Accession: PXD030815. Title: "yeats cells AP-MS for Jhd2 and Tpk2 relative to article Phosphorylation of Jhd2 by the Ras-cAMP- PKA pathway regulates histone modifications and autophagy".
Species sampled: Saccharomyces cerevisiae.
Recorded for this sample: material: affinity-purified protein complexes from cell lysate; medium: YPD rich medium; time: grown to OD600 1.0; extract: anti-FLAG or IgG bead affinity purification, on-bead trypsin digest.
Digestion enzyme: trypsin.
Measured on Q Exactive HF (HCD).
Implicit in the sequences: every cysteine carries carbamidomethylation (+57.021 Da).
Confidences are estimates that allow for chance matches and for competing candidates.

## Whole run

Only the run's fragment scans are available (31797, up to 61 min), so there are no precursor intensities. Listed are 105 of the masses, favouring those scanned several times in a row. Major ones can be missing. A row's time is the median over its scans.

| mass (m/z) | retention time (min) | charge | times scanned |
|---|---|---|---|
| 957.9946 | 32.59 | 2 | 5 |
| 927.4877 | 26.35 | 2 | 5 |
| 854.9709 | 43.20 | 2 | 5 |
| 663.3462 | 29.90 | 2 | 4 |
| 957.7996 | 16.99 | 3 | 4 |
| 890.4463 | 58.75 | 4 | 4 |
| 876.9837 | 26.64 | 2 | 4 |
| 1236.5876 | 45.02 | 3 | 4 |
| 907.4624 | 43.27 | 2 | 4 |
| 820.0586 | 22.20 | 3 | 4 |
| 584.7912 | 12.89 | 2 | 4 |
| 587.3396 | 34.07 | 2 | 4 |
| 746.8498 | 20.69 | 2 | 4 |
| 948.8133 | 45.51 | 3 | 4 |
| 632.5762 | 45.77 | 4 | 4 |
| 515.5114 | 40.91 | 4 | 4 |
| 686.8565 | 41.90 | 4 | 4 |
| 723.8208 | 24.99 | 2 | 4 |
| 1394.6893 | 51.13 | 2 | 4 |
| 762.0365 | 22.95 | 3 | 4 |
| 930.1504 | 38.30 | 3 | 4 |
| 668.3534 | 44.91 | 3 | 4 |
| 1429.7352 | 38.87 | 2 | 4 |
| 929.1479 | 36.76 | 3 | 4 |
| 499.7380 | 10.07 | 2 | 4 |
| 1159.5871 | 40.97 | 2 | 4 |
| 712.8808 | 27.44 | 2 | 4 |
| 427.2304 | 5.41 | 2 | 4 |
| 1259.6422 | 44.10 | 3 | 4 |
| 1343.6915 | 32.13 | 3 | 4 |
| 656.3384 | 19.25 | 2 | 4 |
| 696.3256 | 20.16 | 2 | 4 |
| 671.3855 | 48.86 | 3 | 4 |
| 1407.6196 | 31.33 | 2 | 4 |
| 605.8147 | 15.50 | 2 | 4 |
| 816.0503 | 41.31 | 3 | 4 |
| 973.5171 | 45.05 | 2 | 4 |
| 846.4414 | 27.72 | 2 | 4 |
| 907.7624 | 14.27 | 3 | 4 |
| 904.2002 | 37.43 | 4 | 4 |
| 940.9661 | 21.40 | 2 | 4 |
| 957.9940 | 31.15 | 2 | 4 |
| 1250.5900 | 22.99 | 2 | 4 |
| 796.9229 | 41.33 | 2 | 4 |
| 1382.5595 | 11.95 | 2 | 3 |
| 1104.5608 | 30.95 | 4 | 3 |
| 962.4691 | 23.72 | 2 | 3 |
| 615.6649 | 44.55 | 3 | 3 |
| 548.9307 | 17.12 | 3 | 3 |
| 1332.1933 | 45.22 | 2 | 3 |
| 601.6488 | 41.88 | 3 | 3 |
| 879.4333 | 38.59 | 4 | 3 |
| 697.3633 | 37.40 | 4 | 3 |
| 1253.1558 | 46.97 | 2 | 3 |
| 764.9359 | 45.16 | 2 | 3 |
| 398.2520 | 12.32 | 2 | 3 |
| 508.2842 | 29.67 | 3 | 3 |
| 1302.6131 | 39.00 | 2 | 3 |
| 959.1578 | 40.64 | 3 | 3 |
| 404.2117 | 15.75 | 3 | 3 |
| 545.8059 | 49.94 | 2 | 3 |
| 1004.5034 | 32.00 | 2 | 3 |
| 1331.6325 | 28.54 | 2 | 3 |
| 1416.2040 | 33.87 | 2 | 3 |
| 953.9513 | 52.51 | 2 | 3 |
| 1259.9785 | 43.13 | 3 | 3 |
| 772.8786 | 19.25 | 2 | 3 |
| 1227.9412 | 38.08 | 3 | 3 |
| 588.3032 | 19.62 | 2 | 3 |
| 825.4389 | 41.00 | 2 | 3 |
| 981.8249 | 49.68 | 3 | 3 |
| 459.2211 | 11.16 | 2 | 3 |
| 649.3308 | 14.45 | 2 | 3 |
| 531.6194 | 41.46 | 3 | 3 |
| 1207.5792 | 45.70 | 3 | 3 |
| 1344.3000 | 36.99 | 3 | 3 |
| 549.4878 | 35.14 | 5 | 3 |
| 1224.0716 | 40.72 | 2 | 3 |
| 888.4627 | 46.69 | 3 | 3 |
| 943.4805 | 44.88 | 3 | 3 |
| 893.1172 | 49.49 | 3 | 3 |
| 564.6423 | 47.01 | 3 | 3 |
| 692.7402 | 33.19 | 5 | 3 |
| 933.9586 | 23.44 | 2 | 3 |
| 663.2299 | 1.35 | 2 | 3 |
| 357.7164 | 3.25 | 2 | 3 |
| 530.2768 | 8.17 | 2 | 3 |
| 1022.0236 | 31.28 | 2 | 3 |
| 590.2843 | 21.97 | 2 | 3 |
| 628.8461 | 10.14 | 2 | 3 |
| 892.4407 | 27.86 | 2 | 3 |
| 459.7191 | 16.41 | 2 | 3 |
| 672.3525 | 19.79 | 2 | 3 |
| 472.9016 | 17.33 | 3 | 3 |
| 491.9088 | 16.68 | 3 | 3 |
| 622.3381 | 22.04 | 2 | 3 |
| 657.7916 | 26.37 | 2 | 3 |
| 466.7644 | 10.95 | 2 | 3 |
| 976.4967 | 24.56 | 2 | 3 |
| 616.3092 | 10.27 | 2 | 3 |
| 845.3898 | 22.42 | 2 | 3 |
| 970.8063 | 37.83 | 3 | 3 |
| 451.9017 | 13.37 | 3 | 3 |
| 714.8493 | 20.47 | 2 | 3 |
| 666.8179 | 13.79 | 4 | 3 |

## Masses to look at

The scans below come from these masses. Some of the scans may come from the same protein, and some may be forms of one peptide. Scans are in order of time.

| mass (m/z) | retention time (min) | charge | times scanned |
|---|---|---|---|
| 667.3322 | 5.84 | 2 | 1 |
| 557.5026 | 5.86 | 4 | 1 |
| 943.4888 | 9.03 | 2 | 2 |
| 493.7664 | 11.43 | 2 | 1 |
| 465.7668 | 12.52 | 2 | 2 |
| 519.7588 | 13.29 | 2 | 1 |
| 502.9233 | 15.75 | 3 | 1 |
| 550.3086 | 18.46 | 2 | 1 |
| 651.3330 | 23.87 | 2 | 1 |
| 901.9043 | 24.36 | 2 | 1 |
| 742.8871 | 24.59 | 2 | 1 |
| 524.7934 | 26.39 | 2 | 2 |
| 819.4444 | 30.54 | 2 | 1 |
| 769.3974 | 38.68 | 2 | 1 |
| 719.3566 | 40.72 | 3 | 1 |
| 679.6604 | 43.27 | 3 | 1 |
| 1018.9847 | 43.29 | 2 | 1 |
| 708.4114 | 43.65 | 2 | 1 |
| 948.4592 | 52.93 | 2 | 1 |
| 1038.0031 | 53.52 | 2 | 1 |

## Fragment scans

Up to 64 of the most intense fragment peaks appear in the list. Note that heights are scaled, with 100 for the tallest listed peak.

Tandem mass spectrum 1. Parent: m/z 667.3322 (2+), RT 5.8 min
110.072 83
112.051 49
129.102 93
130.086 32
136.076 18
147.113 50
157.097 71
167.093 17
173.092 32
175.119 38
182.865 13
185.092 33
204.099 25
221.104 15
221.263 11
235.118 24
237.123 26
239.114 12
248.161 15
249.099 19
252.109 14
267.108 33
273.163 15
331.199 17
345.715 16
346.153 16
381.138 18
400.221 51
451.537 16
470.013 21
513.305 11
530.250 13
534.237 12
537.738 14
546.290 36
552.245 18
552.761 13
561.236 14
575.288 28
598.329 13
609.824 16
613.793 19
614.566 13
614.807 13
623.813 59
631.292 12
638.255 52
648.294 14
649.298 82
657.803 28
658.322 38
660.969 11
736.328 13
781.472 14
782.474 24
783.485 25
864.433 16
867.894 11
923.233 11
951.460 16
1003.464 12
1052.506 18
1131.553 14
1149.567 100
Possible identities: {"SPPTSHEHSNIK": "90%"}
Protein: Protein HBT1 (HBT1, Q07653)
Peak assignments: 147.11 -> y(1) | 598.33 -> y(5) | 864.43 -> y(7) | 951.46 -> y(8) | 1052.51 -> y(9) | 1149.57 -> y(10) | 575.29 -> y(10)++ | 623.81 -> y(11)++ | 185.09 -> b(2) | 736.33 -> b(7) | 537.74 -> b(10)++ | 129.10 -> y(1)-H2O | 130.09 -> y(1)-NH3 | 1131.55 -> y(10)-H2O | 614.81 -> y(11)-H2O++ | 157.10 -> a(2) | 658.32 -> p-H2O++ | 552.25 -> internal-PTSHE | 649.30 -> internal-PPTSHE | 110.07 -> H immonium

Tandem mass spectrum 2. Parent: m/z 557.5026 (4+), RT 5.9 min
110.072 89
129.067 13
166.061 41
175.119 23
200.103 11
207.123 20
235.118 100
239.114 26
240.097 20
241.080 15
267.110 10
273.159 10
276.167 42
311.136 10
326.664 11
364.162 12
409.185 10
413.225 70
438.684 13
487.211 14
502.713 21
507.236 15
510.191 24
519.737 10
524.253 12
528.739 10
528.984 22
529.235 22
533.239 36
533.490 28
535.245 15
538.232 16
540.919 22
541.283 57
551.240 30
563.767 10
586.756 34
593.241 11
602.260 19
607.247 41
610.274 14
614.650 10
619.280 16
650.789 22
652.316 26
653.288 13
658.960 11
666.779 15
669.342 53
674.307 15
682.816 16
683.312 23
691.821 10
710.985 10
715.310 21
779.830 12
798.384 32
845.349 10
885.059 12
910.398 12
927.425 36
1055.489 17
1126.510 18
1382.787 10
Possible identities: {"QQMIDFYENYIM(+15.99)SENASK": "35%", "QQM(+15.99)IDFYENYIMSENASK": "5%", "something unlisted": "60%"}
Protein: A-factor-processing enzyme (STE23, Q06010), if the peptide is right
Peak assignments for the leading candidate: 586.76 -> y(10)++ | 239.11 -> b(2)-H2O | 240.10 -> b(2)-NH3

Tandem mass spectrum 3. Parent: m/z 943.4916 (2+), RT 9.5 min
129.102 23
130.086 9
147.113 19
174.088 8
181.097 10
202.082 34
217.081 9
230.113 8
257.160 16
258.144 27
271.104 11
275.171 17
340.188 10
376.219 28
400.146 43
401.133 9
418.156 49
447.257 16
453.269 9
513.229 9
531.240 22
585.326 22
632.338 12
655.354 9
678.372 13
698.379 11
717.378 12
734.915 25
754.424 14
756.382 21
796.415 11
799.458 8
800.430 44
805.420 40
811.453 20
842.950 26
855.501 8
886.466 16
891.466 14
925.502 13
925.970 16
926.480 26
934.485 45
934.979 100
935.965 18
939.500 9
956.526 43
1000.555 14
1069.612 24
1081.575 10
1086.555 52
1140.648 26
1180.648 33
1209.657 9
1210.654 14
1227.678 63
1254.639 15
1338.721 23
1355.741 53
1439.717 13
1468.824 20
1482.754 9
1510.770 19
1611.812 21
Possible identities: {"NSSEIQSAIRPAGQATQK": "99%"}
Protein: Large ribosomal subunit protein uL4A (RPL4A, P10664) (or a close relative)
Peak assignments: 147.11 -> y(1) | 275.17 -> y(2) | 376.22 -> y(3) | 447.26 -> y(4) | 632.34 -> y(6) | 800.43 -> y(8) | 956.53 -> y(9) | 1069.61 -> y(10) | 1140.65 -> y(11) | 1227.68 -> y(12) | 1355.74 -> y(13) | 678.37 -> y(13)++ | 1468.82 -> y(14) | 734.92 -> y(14)++ | 842.95 -> y(16)++ | 886.47 -> y(17)++ | 202.08 -> b(2) | 418.16 -> b(4) | 531.24 -> b(5) | 1086.56 -> b(10) | 1254.64 -> b(12) | 1439.72 -> b(14) | 1510.77 -> b(15) | 1611.81 -> b(16) | 129.10 -> y(1)-H2O | 130.09 -> y(1)-NH3 | 257.16 -> y(2)-H2O | 258.14 -> y(2)-NH3 | 939.50 -> y(9)-NH3 | 1210.65 -> y(12)-NH3 | 1338.72 -> y(13)-NH3 | 271.10 -> b(3)-H2O | 400.15 -> b(4)-H2O | 401.13 -> b(4)-NH3 | 513.23 -> b(5)-H2O | 174.09 -> a(2) | 934.49 -> p-H2O++ | 934.98 -> p-NH3++ | 217.08 -> internal-SE | 230.11 -> internal-TQ

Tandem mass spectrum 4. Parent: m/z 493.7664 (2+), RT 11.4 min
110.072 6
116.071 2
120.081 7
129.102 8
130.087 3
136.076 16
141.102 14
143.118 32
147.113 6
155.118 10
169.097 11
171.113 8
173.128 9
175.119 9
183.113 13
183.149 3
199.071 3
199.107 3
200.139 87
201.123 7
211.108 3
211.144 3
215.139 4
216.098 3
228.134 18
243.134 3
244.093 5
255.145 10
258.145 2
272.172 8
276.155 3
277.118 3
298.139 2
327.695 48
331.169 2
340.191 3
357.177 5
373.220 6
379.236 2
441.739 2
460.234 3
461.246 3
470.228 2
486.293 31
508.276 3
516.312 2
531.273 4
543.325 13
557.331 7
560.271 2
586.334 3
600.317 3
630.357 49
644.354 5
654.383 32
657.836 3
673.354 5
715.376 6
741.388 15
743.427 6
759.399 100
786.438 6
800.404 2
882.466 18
Possible identities: {"NIESGLTPR": "99%"}
Protein: Malate dehydrogenase, cytoplasmic (MDH2, P22133)
Peak assignments: 175.12 -> y(1) | 272.17 -> y(2) | 373.22 -> y(3) | 543.33 -> y(5) | 630.36 -> y(6) | 759.40 -> y(7) | 228.13 -> b(2) | 357.18 -> b(3) | 255.15 -> y(2)-NH3 | 741.39 -> y(7)-H2O | 211.11 -> b(2)-NH3 | 200.14 -> a(2) | 143.12 -> internal-GL-CO | 171.11 -> internal-GL | 199.11 -> internal-TP | 215.14 -> internal-LT | 243.13 -> internal-IE | 258.15 -> internal-SGL

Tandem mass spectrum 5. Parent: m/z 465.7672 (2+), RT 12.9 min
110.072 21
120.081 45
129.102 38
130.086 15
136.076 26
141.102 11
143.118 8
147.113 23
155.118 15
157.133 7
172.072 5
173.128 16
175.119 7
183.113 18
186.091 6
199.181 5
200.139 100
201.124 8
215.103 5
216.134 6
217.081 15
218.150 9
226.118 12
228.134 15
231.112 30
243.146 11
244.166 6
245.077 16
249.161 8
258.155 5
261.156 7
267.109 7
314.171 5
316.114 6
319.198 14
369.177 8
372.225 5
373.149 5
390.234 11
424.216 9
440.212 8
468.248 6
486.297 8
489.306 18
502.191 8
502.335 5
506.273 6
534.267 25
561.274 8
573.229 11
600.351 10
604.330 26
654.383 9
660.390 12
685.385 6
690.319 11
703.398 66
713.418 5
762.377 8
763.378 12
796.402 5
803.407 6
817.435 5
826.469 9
Possible identities: {"NIVDVATAK": "99%"}
Protein: Bifunctional purine biosynthesis protein ADE16 (ADE16, P54113)
Peak assignments: 147.11 -> y(1) | 218.15 -> y(2) | 319.20 -> y(3) | 390.23 -> y(4) | 489.31 -> y(5) | 604.33 -> y(6) | 703.40 -> y(7) | 228.13 -> b(2) | 129.10 -> y(1)-H2O | 130.09 -> y(1)-NH3 | 201.12 -> y(2)-NH3 | 372.23 -> y(4)-H2O | 685.39 -> y(7)-H2O | 424.22 -> b(4)-H2O | 200.14 -> a(2) | 314.17 -> internal-VDV

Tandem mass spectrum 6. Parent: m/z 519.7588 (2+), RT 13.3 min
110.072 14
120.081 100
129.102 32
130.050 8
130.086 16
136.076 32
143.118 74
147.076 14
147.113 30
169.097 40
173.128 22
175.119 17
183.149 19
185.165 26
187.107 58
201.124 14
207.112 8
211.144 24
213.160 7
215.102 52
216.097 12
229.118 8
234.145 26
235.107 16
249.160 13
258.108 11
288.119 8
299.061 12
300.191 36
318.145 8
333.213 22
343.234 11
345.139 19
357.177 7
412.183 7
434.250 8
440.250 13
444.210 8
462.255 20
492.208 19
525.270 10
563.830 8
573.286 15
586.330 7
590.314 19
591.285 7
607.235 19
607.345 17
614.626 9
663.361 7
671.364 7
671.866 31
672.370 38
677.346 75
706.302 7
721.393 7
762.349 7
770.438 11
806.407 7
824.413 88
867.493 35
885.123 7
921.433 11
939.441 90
Possible identities: {"VDFSQEVSK": "99%"}
Protein: Putative proline--tRNA ligase YHR020W (YHR020W, P38708)
Peak assignments: 147.11 -> y(1) | 234.15 -> y(2) | 333.21 -> y(3) | 462.26 -> y(4) | 590.31 -> y(5) | 677.35 -> y(6) | 824.41 -> y(7) | 939.44 -> y(8) | 215.10 -> b(2) | 706.30 -> b(6) | 129.10 -> y(1)-H2O | 130.09 -> y(1)-NH3 | 573.29 -> y(5)-NH3 | 806.41 -> y(7)-H2O | 921.43 -> y(8)-H2O | 187.11 -> a(2) | 201.12 -> internal-EV-CO | 207.11 -> internal-FS-CO | 216.10 -> internal-SQ | 229.12 -> internal-EV | 235.11 -> internal-FS | 258.11 -> internal-QE | 345.14 -> internal-SQE | 357.18 -> internal-QEV | 444.21 -> internal-SQEV | 492.21 -> internal-FSQE | 120.08 -> F immonium

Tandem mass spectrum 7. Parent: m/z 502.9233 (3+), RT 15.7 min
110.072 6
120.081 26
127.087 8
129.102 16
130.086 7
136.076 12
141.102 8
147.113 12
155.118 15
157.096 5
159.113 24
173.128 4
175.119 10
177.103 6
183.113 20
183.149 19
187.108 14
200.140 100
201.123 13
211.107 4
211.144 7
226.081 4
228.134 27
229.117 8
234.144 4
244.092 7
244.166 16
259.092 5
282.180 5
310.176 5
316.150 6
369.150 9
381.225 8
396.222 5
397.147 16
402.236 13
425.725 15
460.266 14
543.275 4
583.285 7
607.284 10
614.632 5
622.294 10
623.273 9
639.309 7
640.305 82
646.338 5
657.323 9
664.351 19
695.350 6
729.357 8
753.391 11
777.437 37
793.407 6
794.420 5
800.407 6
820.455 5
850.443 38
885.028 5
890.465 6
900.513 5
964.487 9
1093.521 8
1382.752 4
Possible identities: {"NLSVENPLGSDHPK": "99%"}
Protein: Putative proline--tRNA ligase YHR020W (YHR020W, P38708)
Peak assignments: 147.11 -> y(1) | 244.17 -> y(2) | 381.23 -> y(3) | 583.29 -> y(5) | 640.31 -> y(6) | 753.39 -> y(7) | 850.44 -> y(8) | 425.73 -> y(8)++ | 964.49 -> y(9) | 1093.52 -> y(10) | 228.13 -> b(2) | 543.28 -> b(5) | 657.32 -> b(6) | 129.10 -> y(1)-H2O | 130.09 -> y(1)-NH3 | 622.29 -> y(6)-H2O | 623.27 -> y(6)-NH3 | 211.11 -> b(2)-NH3 | 396.22 -> b(4)-H2O | 639.31 -> b(6)-H2O | 200.14 -> a(2) | 159.11 -> internal-SV-CO | 173.13 -> internal-LS-CO | 183.11 -> internal-LS-H2O | 183.15 -> internal-PL-CO | 187.11 -> internal-SV | 201.12 -> internal-LS | 211.14 -> internal-PL | 226.08 -> internal-EN-H2O | 229.12 -> internal-VE | 244.09 -> internal-EN | 316.15 -> internal-SVE | 397.15 -> internal-GSDH | 607.28 -> internal-PLGSDH | 110.07 -> H immonium

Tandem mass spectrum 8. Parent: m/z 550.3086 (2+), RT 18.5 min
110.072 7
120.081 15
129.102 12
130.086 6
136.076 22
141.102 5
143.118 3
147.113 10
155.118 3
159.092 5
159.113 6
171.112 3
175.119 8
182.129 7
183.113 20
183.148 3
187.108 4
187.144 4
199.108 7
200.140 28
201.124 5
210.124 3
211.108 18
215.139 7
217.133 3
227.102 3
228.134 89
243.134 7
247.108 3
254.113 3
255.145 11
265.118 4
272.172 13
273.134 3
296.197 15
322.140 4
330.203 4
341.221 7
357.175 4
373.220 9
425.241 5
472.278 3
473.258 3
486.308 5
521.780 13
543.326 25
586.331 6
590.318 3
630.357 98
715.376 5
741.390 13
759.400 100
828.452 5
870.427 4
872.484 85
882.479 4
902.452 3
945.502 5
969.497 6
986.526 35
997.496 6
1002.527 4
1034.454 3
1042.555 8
Relative to scan 4, the neutral mass is about 113.08 Da heavier. The peaks in common include scan 4's y(1), y(2), y(3), y(5), y(6) and y(7). Moved by the same mass: that scan's b(2) to 341.22 (b(3) here).
Possible identities: {"INIESGLTPR": "99%"}
Protein: Malate dehydrogenase, cytoplasmic (MDH2, P22133)
Peak assignments: 175.12 -> y(1) | 272.17 -> y(2) | 373.22 -> y(3) | 486.31 -> y(4) | 543.33 -> y(5) | 630.36 -> y(6) | 759.40 -> y(7) | 872.48 -> y(8) | 986.53 -> y(9) | 228.13 -> b(2) | 341.22 -> b(3) | 828.45 -> b(8) | 255.15 -> y(2)-NH3 | 741.39 -> y(7)-H2O | 969.50 -> y(9)-NH3 | 210.12 -> b(2)-H2O | 211.11 -> b(2)-NH3 | 200.14 -> a(2) | 143.12 -> internal-GL-CO | 171.11 -> internal-GL | 187.14 -> internal-LT-CO | 199.11 -> internal-TP | 215.14 -> internal-LT | 243.13 -> internal-IE | 357.18 -> internal-NIE

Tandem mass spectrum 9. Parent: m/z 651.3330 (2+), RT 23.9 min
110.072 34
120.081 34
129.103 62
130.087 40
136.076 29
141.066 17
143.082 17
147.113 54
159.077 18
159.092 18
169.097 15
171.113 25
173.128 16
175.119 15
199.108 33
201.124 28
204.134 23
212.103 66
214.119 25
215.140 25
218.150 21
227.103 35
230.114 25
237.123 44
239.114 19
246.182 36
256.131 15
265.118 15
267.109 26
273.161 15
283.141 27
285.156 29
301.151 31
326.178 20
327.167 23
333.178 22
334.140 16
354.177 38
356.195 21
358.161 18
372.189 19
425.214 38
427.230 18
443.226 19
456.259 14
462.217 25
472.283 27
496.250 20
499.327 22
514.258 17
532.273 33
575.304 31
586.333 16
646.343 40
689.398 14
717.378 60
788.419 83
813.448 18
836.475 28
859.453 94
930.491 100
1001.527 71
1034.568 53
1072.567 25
Possible identities: {"GTAAAAAAAALEDAK": "90%"}
Protein: Putative proline--tRNA ligase YHR020W (YHR020W, P38708)
Peak assignments: 147.11 -> y(1) | 218.15 -> y(2) | 333.18 -> y(3) | 462.22 -> y(4) | 575.30 -> y(5) | 646.34 -> y(6) | 717.38 -> y(7) | 788.42 -> y(8) | 859.45 -> y(9) | 930.49 -> y(10) | 1001.53 -> y(11) | 1072.57 -> y(12) | 159.08 -> b(2) | 230.11 -> b(3) | 301.15 -> b(4) | 372.19 -> b(5) | 443.23 -> b(6) | 514.26 -> b(7) | 129.10 -> y(1)-H2O | 130.09 -> y(1)-NH3 | 201.12 -> y(2)-NH3 | 141.07 -> b(2)-H2O | 212.10 -> b(3)-H2O | 283.14 -> b(4)-H2O | 354.18 -> b(5)-H2O | 425.21 -> b(6)-H2O | 496.25 -> b(7)-H2O | 143.08 -> internal-AA | 214.12 -> internal-AAA | 285.16 -> internal-AAAA | 358.16 -> internal-LED

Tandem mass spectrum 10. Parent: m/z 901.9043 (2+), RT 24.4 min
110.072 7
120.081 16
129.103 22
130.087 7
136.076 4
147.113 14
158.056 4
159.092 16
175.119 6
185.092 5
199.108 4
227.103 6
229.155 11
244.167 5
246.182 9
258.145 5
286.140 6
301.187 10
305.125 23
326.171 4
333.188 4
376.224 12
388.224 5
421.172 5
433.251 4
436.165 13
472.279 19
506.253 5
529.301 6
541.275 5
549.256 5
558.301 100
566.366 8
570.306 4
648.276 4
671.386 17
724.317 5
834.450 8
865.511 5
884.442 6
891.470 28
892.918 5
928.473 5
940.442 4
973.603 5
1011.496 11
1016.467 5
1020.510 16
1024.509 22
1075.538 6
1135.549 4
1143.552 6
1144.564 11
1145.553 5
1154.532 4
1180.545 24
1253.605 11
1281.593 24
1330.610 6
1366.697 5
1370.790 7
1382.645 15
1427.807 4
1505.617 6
Possible identities: {"GDFTTTCEGYIPQTGR": "99%"}
Protein: Putative proline--tRNA ligase YHR020W (YHR020W, P38708)
Peak assignments: 175.12 -> y(1) | 333.19 -> y(3) | 558.30 -> y(5) | 671.39 -> y(6) | 834.45 -> y(7) | 891.47 -> y(8) | 1020.51 -> y(9) | 1180.55 -> y(10) | 1281.59 -> y(11) | 1382.65 -> y(12) | 421.17 -> b(4) | 541.28 -> y(5)-NH3 | 120.08 -> F immonium | 136.08 -> Y immonium

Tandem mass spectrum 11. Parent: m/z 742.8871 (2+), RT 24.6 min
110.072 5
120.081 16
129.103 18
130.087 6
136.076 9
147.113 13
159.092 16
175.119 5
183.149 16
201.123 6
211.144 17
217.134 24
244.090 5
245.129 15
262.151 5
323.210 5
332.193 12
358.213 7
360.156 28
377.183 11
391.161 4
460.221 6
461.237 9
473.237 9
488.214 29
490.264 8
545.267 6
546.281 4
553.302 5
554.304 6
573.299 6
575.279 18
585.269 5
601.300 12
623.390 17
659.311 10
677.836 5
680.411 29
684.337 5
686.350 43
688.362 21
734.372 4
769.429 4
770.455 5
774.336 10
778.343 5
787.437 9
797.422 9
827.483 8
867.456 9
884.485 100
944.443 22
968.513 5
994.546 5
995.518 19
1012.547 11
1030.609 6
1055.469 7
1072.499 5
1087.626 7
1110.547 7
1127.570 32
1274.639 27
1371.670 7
Possible identities: {"IPFDQPVLNEGQK": "90%"}
Protein: Putative proline--tRNA ligase YHR020W (YHR020W, P38708)
Peak assignments: 147.11 -> y(1) | 332.19 -> y(3) | 461.24 -> y(4) | 575.28 -> y(5) | 688.36 -> y(6) | 787.44 -> y(7) | 884.49 -> y(8) | 1012.55 -> y(9) | 1127.57 -> y(10) | 1274.64 -> y(11) | 686.35 -> y(12)++ | 211.14 -> b(2) | 358.21 -> b(3) | 473.24 -> b(4) | 601.30 -> b(5) | 797.42 -> b(7) | 129.10 -> y(1)-H2O | 130.09 -> y(1)-NH3 | 867.46 -> y(8)-NH3 | 995.52 -> y(9)-NH3 | 1110.55 -> y(10)-NH3 | 677.84 -> y(12)-NH3++ | 183.15 -> a(2) | 573.30 -> a(5) | 769.43 -> a(7) | 734.37 -> p-NH3++ | 217.13 -> internal-PF-CO | 245.13 -> internal-PF | 360.16 -> internal-PFD | 391.16 -> internal-FDQ | 488.21 -> internal-PFDQ | 553.30 -> internal-PVLNE | 585.27 -> internal-PFDQP | 684.34 -> internal-PFDQPV | 120.08 -> F immonium

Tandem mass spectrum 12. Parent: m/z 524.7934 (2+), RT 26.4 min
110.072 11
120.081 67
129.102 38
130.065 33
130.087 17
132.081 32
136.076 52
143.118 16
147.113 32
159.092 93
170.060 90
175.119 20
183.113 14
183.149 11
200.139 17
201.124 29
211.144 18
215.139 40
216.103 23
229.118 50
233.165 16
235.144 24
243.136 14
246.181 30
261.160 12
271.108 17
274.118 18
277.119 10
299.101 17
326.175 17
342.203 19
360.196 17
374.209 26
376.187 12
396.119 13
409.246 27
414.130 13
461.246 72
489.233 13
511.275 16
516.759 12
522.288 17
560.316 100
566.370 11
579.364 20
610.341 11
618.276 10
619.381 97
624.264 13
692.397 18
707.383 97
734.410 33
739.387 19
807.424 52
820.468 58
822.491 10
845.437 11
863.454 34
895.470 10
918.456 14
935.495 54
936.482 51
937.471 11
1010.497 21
Possible identities: {"IDLFVTGQR": "99%"}
Protein: Bifunctional purine biosynthesis protein ADE16 (ADE16, P54113)
Peak assignments: 175.12 -> y(1) | 360.20 -> y(3) | 461.25 -> y(4) | 560.32 -> y(5) | 707.38 -> y(6) | 820.47 -> y(7) | 935.50 -> y(8) | 229.12 -> b(2) | 342.20 -> b(3) | 201.12 -> a(2) | 376.19 -> internal-DLF | 120.08 -> F immonium

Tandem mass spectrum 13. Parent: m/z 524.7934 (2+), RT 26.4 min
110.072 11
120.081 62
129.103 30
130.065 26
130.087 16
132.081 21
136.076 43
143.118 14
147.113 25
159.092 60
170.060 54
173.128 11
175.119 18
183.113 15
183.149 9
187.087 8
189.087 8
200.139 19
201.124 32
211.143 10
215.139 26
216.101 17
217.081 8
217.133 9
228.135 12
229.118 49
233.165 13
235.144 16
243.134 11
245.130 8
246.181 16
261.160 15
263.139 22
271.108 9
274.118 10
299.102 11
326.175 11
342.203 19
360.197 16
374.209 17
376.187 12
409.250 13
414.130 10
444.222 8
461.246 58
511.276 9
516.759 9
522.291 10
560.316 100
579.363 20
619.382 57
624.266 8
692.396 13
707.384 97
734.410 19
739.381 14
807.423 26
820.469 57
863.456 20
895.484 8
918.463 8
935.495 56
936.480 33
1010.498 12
Same precursor as scan 12 and at about the same time. Recurring here: scan 12's b(3), y(1), y(3), y(4), y(5), y(6), y(7) and y(8).
Possible identities: {"IDLFVTGQR": "99%"}
Protein: Bifunctional purine biosynthesis protein ADE16 (ADE16, P54113)
Peak assignments: 175.12 -> y(1) | 360.20 -> y(3) | 461.25 -> y(4) | 560.32 -> y(5) | 707.38 -> y(6) | 820.47 -> y(7) | 935.50 -> y(8) | 229.12 -> b(2) | 342.20 -> b(3) | 444.22 -> y(4)-NH3 | 918.46 -> y(8)-NH3 | 201.12 -> a(2) | 376.19 -> internal-DLF | 120.08 -> F immonium

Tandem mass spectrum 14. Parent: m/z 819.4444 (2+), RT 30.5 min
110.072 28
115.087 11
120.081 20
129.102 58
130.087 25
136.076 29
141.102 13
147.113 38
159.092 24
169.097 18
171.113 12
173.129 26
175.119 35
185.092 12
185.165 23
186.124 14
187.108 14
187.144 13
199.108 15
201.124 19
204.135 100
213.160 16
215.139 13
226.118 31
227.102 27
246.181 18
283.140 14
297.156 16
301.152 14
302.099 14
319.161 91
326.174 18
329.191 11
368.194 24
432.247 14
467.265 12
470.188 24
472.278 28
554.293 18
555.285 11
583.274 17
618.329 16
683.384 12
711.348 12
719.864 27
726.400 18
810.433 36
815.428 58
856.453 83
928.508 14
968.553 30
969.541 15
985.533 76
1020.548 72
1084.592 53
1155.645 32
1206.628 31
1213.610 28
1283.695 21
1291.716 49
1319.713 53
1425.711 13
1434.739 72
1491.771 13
Possible identities: {"VSPAGAAVGLPLSDVER": "99%"}
Protein: Bifunctional purine biosynthesis protein ADE16 (ADE16, P54113)
Peak assignments: 175.12 -> y(1) | 815.43 -> y(7) | 928.51 -> y(8) | 985.53 -> y(9) | 1084.59 -> y(10) | 1155.65 -> y(11) | 1283.70 -> y(13) | 726.40 -> y(15)++ | 187.11 -> b(2) | 554.29 -> b(7) | 169.10 -> b(2)-H2O | 810.43 -> p-H2O++ | 226.12 -> internal-PAG | 297.16 -> internal-PAGA | 368.19 -> internal-PAGAA | 467.27 -> internal-PAGAAV

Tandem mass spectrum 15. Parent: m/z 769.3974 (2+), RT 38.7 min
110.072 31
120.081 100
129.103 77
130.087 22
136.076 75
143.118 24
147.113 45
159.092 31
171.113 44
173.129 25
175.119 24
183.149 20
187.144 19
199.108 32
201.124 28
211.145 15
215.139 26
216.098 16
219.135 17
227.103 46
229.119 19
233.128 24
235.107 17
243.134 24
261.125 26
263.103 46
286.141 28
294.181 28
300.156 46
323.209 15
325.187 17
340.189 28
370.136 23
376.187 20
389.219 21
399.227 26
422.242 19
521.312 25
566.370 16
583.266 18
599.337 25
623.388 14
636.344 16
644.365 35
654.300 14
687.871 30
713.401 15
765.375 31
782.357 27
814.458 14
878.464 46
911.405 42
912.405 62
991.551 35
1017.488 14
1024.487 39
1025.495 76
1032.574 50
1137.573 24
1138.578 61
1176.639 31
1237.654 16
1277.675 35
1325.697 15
Possible identities: {"YPTGQLIEDVGAFK": "99%"}
Protein: A-factor-processing enzyme (STE23, Q06010)
Peak assignments: 147.11 -> y(1) | 294.18 -> y(2) | 422.24 -> y(4) | 521.31 -> y(5) | 636.34 -> y(6) | 765.38 -> y(7) | 878.46 -> y(8) | 991.55 -> y(9) | 1176.64 -> y(11) | 1277.68 -> y(12) | 687.87 -> y(13)++ | 261.13 -> b(2) | 1017.49 -> b(9) | 129.10 -> y(1)-H2O | 130.09 -> y(1)-NH3 | 233.13 -> a(2) | 120.08 -> F immonium | 136.08 -> Y immonium

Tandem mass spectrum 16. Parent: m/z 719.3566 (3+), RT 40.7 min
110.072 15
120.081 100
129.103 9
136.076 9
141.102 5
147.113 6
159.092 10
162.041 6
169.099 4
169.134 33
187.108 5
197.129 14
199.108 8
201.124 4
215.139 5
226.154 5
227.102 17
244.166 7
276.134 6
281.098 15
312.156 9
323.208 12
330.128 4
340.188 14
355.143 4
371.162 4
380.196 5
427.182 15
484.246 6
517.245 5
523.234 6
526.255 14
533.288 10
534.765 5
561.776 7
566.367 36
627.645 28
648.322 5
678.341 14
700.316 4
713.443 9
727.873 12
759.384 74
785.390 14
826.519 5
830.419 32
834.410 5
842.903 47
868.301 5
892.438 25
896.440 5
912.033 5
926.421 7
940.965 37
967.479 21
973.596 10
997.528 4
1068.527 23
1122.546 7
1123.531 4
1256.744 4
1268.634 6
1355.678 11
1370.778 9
Possible identities: {"AGFPVDDVSSITHAPEMLGGR": "90%"}
Protein: Bifunctional purine biosynthesis protein ADE16 (ADE16, P54113)
Peak assignments: 533.29 -> y(5) | 759.38 -> y(7) | 380.20 -> y(7)++ | 830.42 -> y(8) | 967.48 -> y(9) | 484.25 -> y(9)++ | 1068.53 -> y(10) | 534.77 -> y(10)++ | 1268.63 -> y(12) | 1355.68 -> y(13) | 678.34 -> y(13)++ | 727.87 -> y(14)++ | 785.39 -> y(15)++ | 842.90 -> y(16)++ | 892.44 -> y(17)++ | 940.97 -> y(18)++ | 627.65 -> y(18)+++ | 276.13 -> b(3) | 526.26 -> y(10)-NH3++ | 141.10 -> internal-AP-CO | 169.10 -> internal-AP | 169.13 -> internal-PV-CO | 187.11 -> internal-VS | 197.13 -> internal-PV | 199.11 -> internal-PE-CO | 201.12 -> internal-SI | 215.14 -> internal-IT | 227.10 -> internal-PE | 312.16 -> internal-PVD | 330.13 -> internal-VDD | 427.18 -> internal-PVDD | 110.07 -> H immonium | 120.08 -> F immonium

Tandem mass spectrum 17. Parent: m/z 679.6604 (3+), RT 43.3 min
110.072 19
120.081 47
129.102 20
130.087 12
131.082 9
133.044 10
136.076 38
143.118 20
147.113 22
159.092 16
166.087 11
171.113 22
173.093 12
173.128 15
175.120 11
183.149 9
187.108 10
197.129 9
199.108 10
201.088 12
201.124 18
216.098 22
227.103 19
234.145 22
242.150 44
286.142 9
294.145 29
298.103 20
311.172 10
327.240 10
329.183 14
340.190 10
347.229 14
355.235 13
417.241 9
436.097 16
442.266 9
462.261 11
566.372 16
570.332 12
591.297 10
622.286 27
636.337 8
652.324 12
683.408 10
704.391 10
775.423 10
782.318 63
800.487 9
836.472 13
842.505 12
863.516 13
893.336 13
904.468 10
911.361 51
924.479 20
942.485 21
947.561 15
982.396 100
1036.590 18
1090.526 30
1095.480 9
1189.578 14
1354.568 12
Possible identities: {"AGIISQLGDSIAECCDLSK": "99%"}
Protein: Malate dehydrogenase, cytoplasmic (MDH2, P22133)
Peak assignments: 147.11 -> y(1) | 234.15 -> y(2) | 347.23 -> y(3) | 462.26 -> y(4) | 622.29 -> y(5) | 782.32 -> y(6) | 911.36 -> y(7) | 982.40 -> y(8) | 1095.48 -> y(9) | 1354.57 -> y(12) | 242.15 -> b(3) | 355.24 -> b(4) | 442.27 -> b(5) | 683.41 -> b(7) | 942.49 -> b(10) | 129.10 -> y(1)-H2O | 130.09 -> y(1)-NH3 | 924.48 -> b(10)-H2O | 327.24 -> a(4) | 143.12 -> internal-GI-CO | 171.11 -> internal-GI | 173.09 -> internal-AE-CO | 173.13 -> internal-IS-CO | 201.09 -> internal-AE | 201.12 -> internal-IS | 216.10 -> internal-SQ | 286.14 -> internal-LGD | 311.17 -> internal-ISQ-H2O | 329.18 -> internal-ISQ | 436.10 -> internal-CCD | 133.04 -> C(cam) immonium

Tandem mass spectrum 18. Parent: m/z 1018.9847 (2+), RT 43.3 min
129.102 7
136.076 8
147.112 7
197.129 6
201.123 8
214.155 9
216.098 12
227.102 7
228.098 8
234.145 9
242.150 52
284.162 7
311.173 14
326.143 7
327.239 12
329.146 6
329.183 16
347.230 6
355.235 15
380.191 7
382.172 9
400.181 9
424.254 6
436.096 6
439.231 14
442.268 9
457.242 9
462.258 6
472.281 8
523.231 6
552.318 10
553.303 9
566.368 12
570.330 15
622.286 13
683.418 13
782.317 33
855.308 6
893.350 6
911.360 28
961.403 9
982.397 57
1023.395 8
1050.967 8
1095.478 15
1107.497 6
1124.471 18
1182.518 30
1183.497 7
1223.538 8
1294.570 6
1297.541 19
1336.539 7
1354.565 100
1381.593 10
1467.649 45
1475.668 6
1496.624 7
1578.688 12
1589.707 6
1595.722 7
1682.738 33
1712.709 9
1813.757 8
The same neutral mass as scan 17, at another charge and at about the same time. The peaks in common include scan 17's y(3), y(4), y(5), y(6), y(7), y(8), y(9) and y(12).
Possible identities: {"AGIISQLGDSIAECCDLSK": "99%"}
Protein: Malate dehydrogenase, cytoplasmic (MDH2, P22133)
Peak assignments: 147.11 -> y(1) | 234.15 -> y(2) | 347.23 -> y(3) | 462.26 -> y(4) | 622.29 -> y(5) | 782.32 -> y(6) | 911.36 -> y(7) | 982.40 -> y(8) | 1095.48 -> y(9) | 1182.52 -> y(10) | 1297.54 -> y(11) | 1354.57 -> y(12) | 1467.65 -> y(13) | 1595.72 -> y(14) | 1682.74 -> y(15) | 242.15 -> b(3) | 355.24 -> b(4) | 442.27 -> b(5) | 570.33 -> b(6) | 683.42 -> b(7) | 129.10 -> y(1)-H2O | 893.35 -> y(7)-H2O | 1336.54 -> y(12)-H2O | 1578.69 -> y(14)-NH3 | 424.25 -> b(5)-H2O | 552.32 -> b(6)-H2O | 553.30 -> b(6)-NH3 | 214.16 -> a(3) | 327.24 -> a(4) | 201.12 -> internal-IS | 216.10 -> internal-SQ | 311.17 -> internal-ISQ-H2O | 329.18 -> internal-ISQ | 436.10 -> internal-CCD

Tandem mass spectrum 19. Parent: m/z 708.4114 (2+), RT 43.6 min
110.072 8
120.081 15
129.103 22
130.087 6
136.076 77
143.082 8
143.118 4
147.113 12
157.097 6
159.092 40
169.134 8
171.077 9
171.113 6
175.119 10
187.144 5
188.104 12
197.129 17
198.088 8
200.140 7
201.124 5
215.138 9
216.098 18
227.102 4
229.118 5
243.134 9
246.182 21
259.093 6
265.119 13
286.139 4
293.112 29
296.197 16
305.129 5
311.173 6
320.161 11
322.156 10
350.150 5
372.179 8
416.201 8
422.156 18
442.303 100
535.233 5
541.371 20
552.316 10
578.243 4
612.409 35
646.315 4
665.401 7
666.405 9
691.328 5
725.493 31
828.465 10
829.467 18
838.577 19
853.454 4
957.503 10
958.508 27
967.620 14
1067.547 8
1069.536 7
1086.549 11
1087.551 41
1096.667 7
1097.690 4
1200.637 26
Possible identities: {"GVYEELLAVPVVK": "99%"}
Protein: Putative proline--tRNA ligase YHR020W (YHR020W, P38708)
Peak assignments: 147.11 -> y(1) | 246.18 -> y(2) | 442.30 -> y(4) | 541.37 -> y(5) | 612.41 -> y(6) | 725.49 -> y(7) | 838.58 -> y(8) | 967.62 -> y(9) | 1096.67 -> y(10) | 157.10 -> b(2) | 320.16 -> b(3) | 578.24 -> b(5) | 691.33 -> b(6) | 130.09 -> y(1)-NH3 | 129.10 -> a(2) | 143.12 -> internal-AV-CO | 169.13 -> internal-VP-CO | 171.11 -> internal-AV | 197.13 -> internal-VP | 215.14 -> internal-EL-CO | 243.13 -> internal-EL | 259.09 -> internal-EE | 265.12 -> internal-YE-CO | 293.11 -> internal-YE | 296.20 -> internal-VPV | 372.18 -> internal-EEL | 422.16 -> internal-YEE | 136.08 -> Y immonium

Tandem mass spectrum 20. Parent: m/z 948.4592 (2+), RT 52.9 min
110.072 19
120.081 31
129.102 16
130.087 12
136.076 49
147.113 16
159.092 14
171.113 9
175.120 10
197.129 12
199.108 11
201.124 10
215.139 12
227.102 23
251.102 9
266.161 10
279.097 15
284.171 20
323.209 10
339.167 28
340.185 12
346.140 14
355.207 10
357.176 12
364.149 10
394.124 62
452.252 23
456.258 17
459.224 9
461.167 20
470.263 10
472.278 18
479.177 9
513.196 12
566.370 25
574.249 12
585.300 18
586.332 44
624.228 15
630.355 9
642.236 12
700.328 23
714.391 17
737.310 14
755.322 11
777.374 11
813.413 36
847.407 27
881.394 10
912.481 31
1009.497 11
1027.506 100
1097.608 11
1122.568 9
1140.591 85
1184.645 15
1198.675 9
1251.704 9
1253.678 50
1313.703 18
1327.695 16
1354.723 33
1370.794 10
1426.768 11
Possible identities: {"YDDFTLIDVLDETAHK as its M+1 isotope": "99%"}
Protein: Cytosolic iron-sulfur protein assembly protein 1 (CIA1, Q05583)
Peak assignments: 147.11 -> y(1) | 284.17 -> y(2) | 355.21 -> y(3) | 456.26 -> y(4) | 585.30 -> y(5) | 700.33 -> y(6) | 813.41 -> y(7) | 912.48 -> y(8) | 1027.51 -> y(9) | 1140.59 -> y(10) | 1253.68 -> y(11) | 1354.72 -> y(12) | 279.10 -> b(2) | 394.12 -> b(3) | 642.24 -> b(5) | 755.32 -> b(6) | 129.10 -> y(1)-H2O | 130.09 -> y(1)-NH3 | 266.16 -> y(2)-H2O | 1009.50 -> y(9)-H2O | 1122.57 -> y(10)-H2O | 624.23 -> b(5)-H2O | 737.31 -> b(6)-H2O | 251.10 -> a(2) | 197.13 -> internal-TL-H2O | 215.14 -> internal-TL | 346.14 -> internal-DFT-H2O | 364.15 -> internal-DFT | 479.18 -> internal-DDFT | 110.07 -> H immonium | 120.08 -> F immonium | 136.08 -> Y immonium

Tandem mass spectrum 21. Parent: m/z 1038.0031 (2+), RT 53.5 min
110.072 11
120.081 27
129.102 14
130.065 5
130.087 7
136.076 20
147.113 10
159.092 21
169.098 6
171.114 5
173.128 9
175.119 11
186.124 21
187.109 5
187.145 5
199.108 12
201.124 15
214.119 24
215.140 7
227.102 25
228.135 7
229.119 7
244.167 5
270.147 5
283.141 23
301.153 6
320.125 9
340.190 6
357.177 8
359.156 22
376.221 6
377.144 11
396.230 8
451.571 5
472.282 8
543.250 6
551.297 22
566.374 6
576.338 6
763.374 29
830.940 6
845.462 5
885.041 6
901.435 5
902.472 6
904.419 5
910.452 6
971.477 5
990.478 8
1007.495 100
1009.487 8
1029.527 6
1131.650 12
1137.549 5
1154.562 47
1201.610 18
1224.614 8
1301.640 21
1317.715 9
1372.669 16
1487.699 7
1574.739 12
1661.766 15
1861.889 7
Possible identities: {"NVSLSSDAFFPFPDNVYR": "90%"}
Protein: Bifunctional purine biosynthesis protein ADE16 (ADE16, P54113) (or a close relative)
Peak assignments: 175.12 -> y(1) | 551.30 -> y(4) | 763.37 -> y(6) | 910.45 -> y(7) | 1007.50 -> y(8) | 1154.56 -> y(9) | 1301.64 -> y(10) | 1372.67 -> y(11) | 1487.70 -> y(12) | 1574.74 -> y(13) | 1661.77 -> y(14) | 1861.89 -> y(16) | 214.12 -> b(2) | 301.15 -> b(3) | 990.48 -> y(8)-NH3 | 1137.55 -> y(9)-NH3 | 283.14 -> b(3)-H2O | 396.23 -> b(4)-H2O | 904.42 -> b(9)-NH3 | 186.12 -> a(2) | 169.10 -> internal-VS-H2O | 173.13 -> internal-SL-CO | 187.11 -> internal-VS | 201.12 -> internal-SL | 120.08 -> F immonium | 136.08 -> Y immonium

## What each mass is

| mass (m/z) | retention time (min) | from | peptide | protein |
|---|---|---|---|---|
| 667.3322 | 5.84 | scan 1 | SPPTSHEHSNIK | HBT1 |
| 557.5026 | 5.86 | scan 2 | QQMIDFYENYIM(+15.99)SENASK (only a guess) | STE23, if the peptide is right |
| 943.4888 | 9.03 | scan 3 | NSSEIQSAIRPAGQATQK | RPL4A (or a close relative) |
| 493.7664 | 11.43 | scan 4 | NIESGLTPR | MDH2 |
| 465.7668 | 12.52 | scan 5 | NIVDVATAK | ADE16 |
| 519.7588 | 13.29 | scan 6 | VDFSQEVSK | YHR020W |
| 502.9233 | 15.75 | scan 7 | NLSVENPLGSDHPK | YHR020W |
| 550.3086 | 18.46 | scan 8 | INIESGLTPR | MDH2 |
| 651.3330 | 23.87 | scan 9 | GTAAAAAAAALEDAK | YHR020W |
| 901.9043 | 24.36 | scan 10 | GDFTTTCEGYIPQTGR | YHR020W |
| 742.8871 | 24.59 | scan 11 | IPFDQPVLNEGQK | YHR020W |
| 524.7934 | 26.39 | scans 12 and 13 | IDLFVTGQR | ADE16 |
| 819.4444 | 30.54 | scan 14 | VSPAGAAVGLPLSDVER | ADE16 |
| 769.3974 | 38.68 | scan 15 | YPTGQLIEDVGAFK | STE23 |
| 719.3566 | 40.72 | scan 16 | AGFPVDDVSSITHAPEMLGGR | ADE16 |
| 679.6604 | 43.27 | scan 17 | AGIISQLGDSIAECCDLSK | MDH2 |
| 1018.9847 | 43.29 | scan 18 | AGIISQLGDSIAECCDLSK | MDH2 |
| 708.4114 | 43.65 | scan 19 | GVYEELLAVPVVK | YHR020W |
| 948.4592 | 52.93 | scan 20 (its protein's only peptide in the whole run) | YDDFTLIDVLDETAHK as its M+1 isotope | CIA1 (rests on one peptide) |
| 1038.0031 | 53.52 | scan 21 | NVSLSSDAFFPFPDNVYR | ADE16 (or a close relative) |

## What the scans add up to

- Scans 4, 8, 17 and 18: 3 peptides of Malate dehydrogenase, cytoplasmic (MDH2, P22133). These scans cover residues 120-138 and 193-202 of its 377 residues.
- Scans 5, 12, 13, 14, 16 and 21: 5 peptides of Bifunctional purine biosynthesis protein ADE16 (ADE16, P54113). These scans cover residues 45-65, 268-284, 322-330, 490-498 and 532-549 of its 591 residues. 1 of the peptides could also come from a close relative.
- Scans 6, 7, 9, 10, 11 and 19: 6 peptides of Putative proline--tRNA ligase YHR020W (YHR020W, P38708). These scans cover residues 142-150, 169-183, 366-378, 390-405, 424-437 and 658-670 of its 688 residues.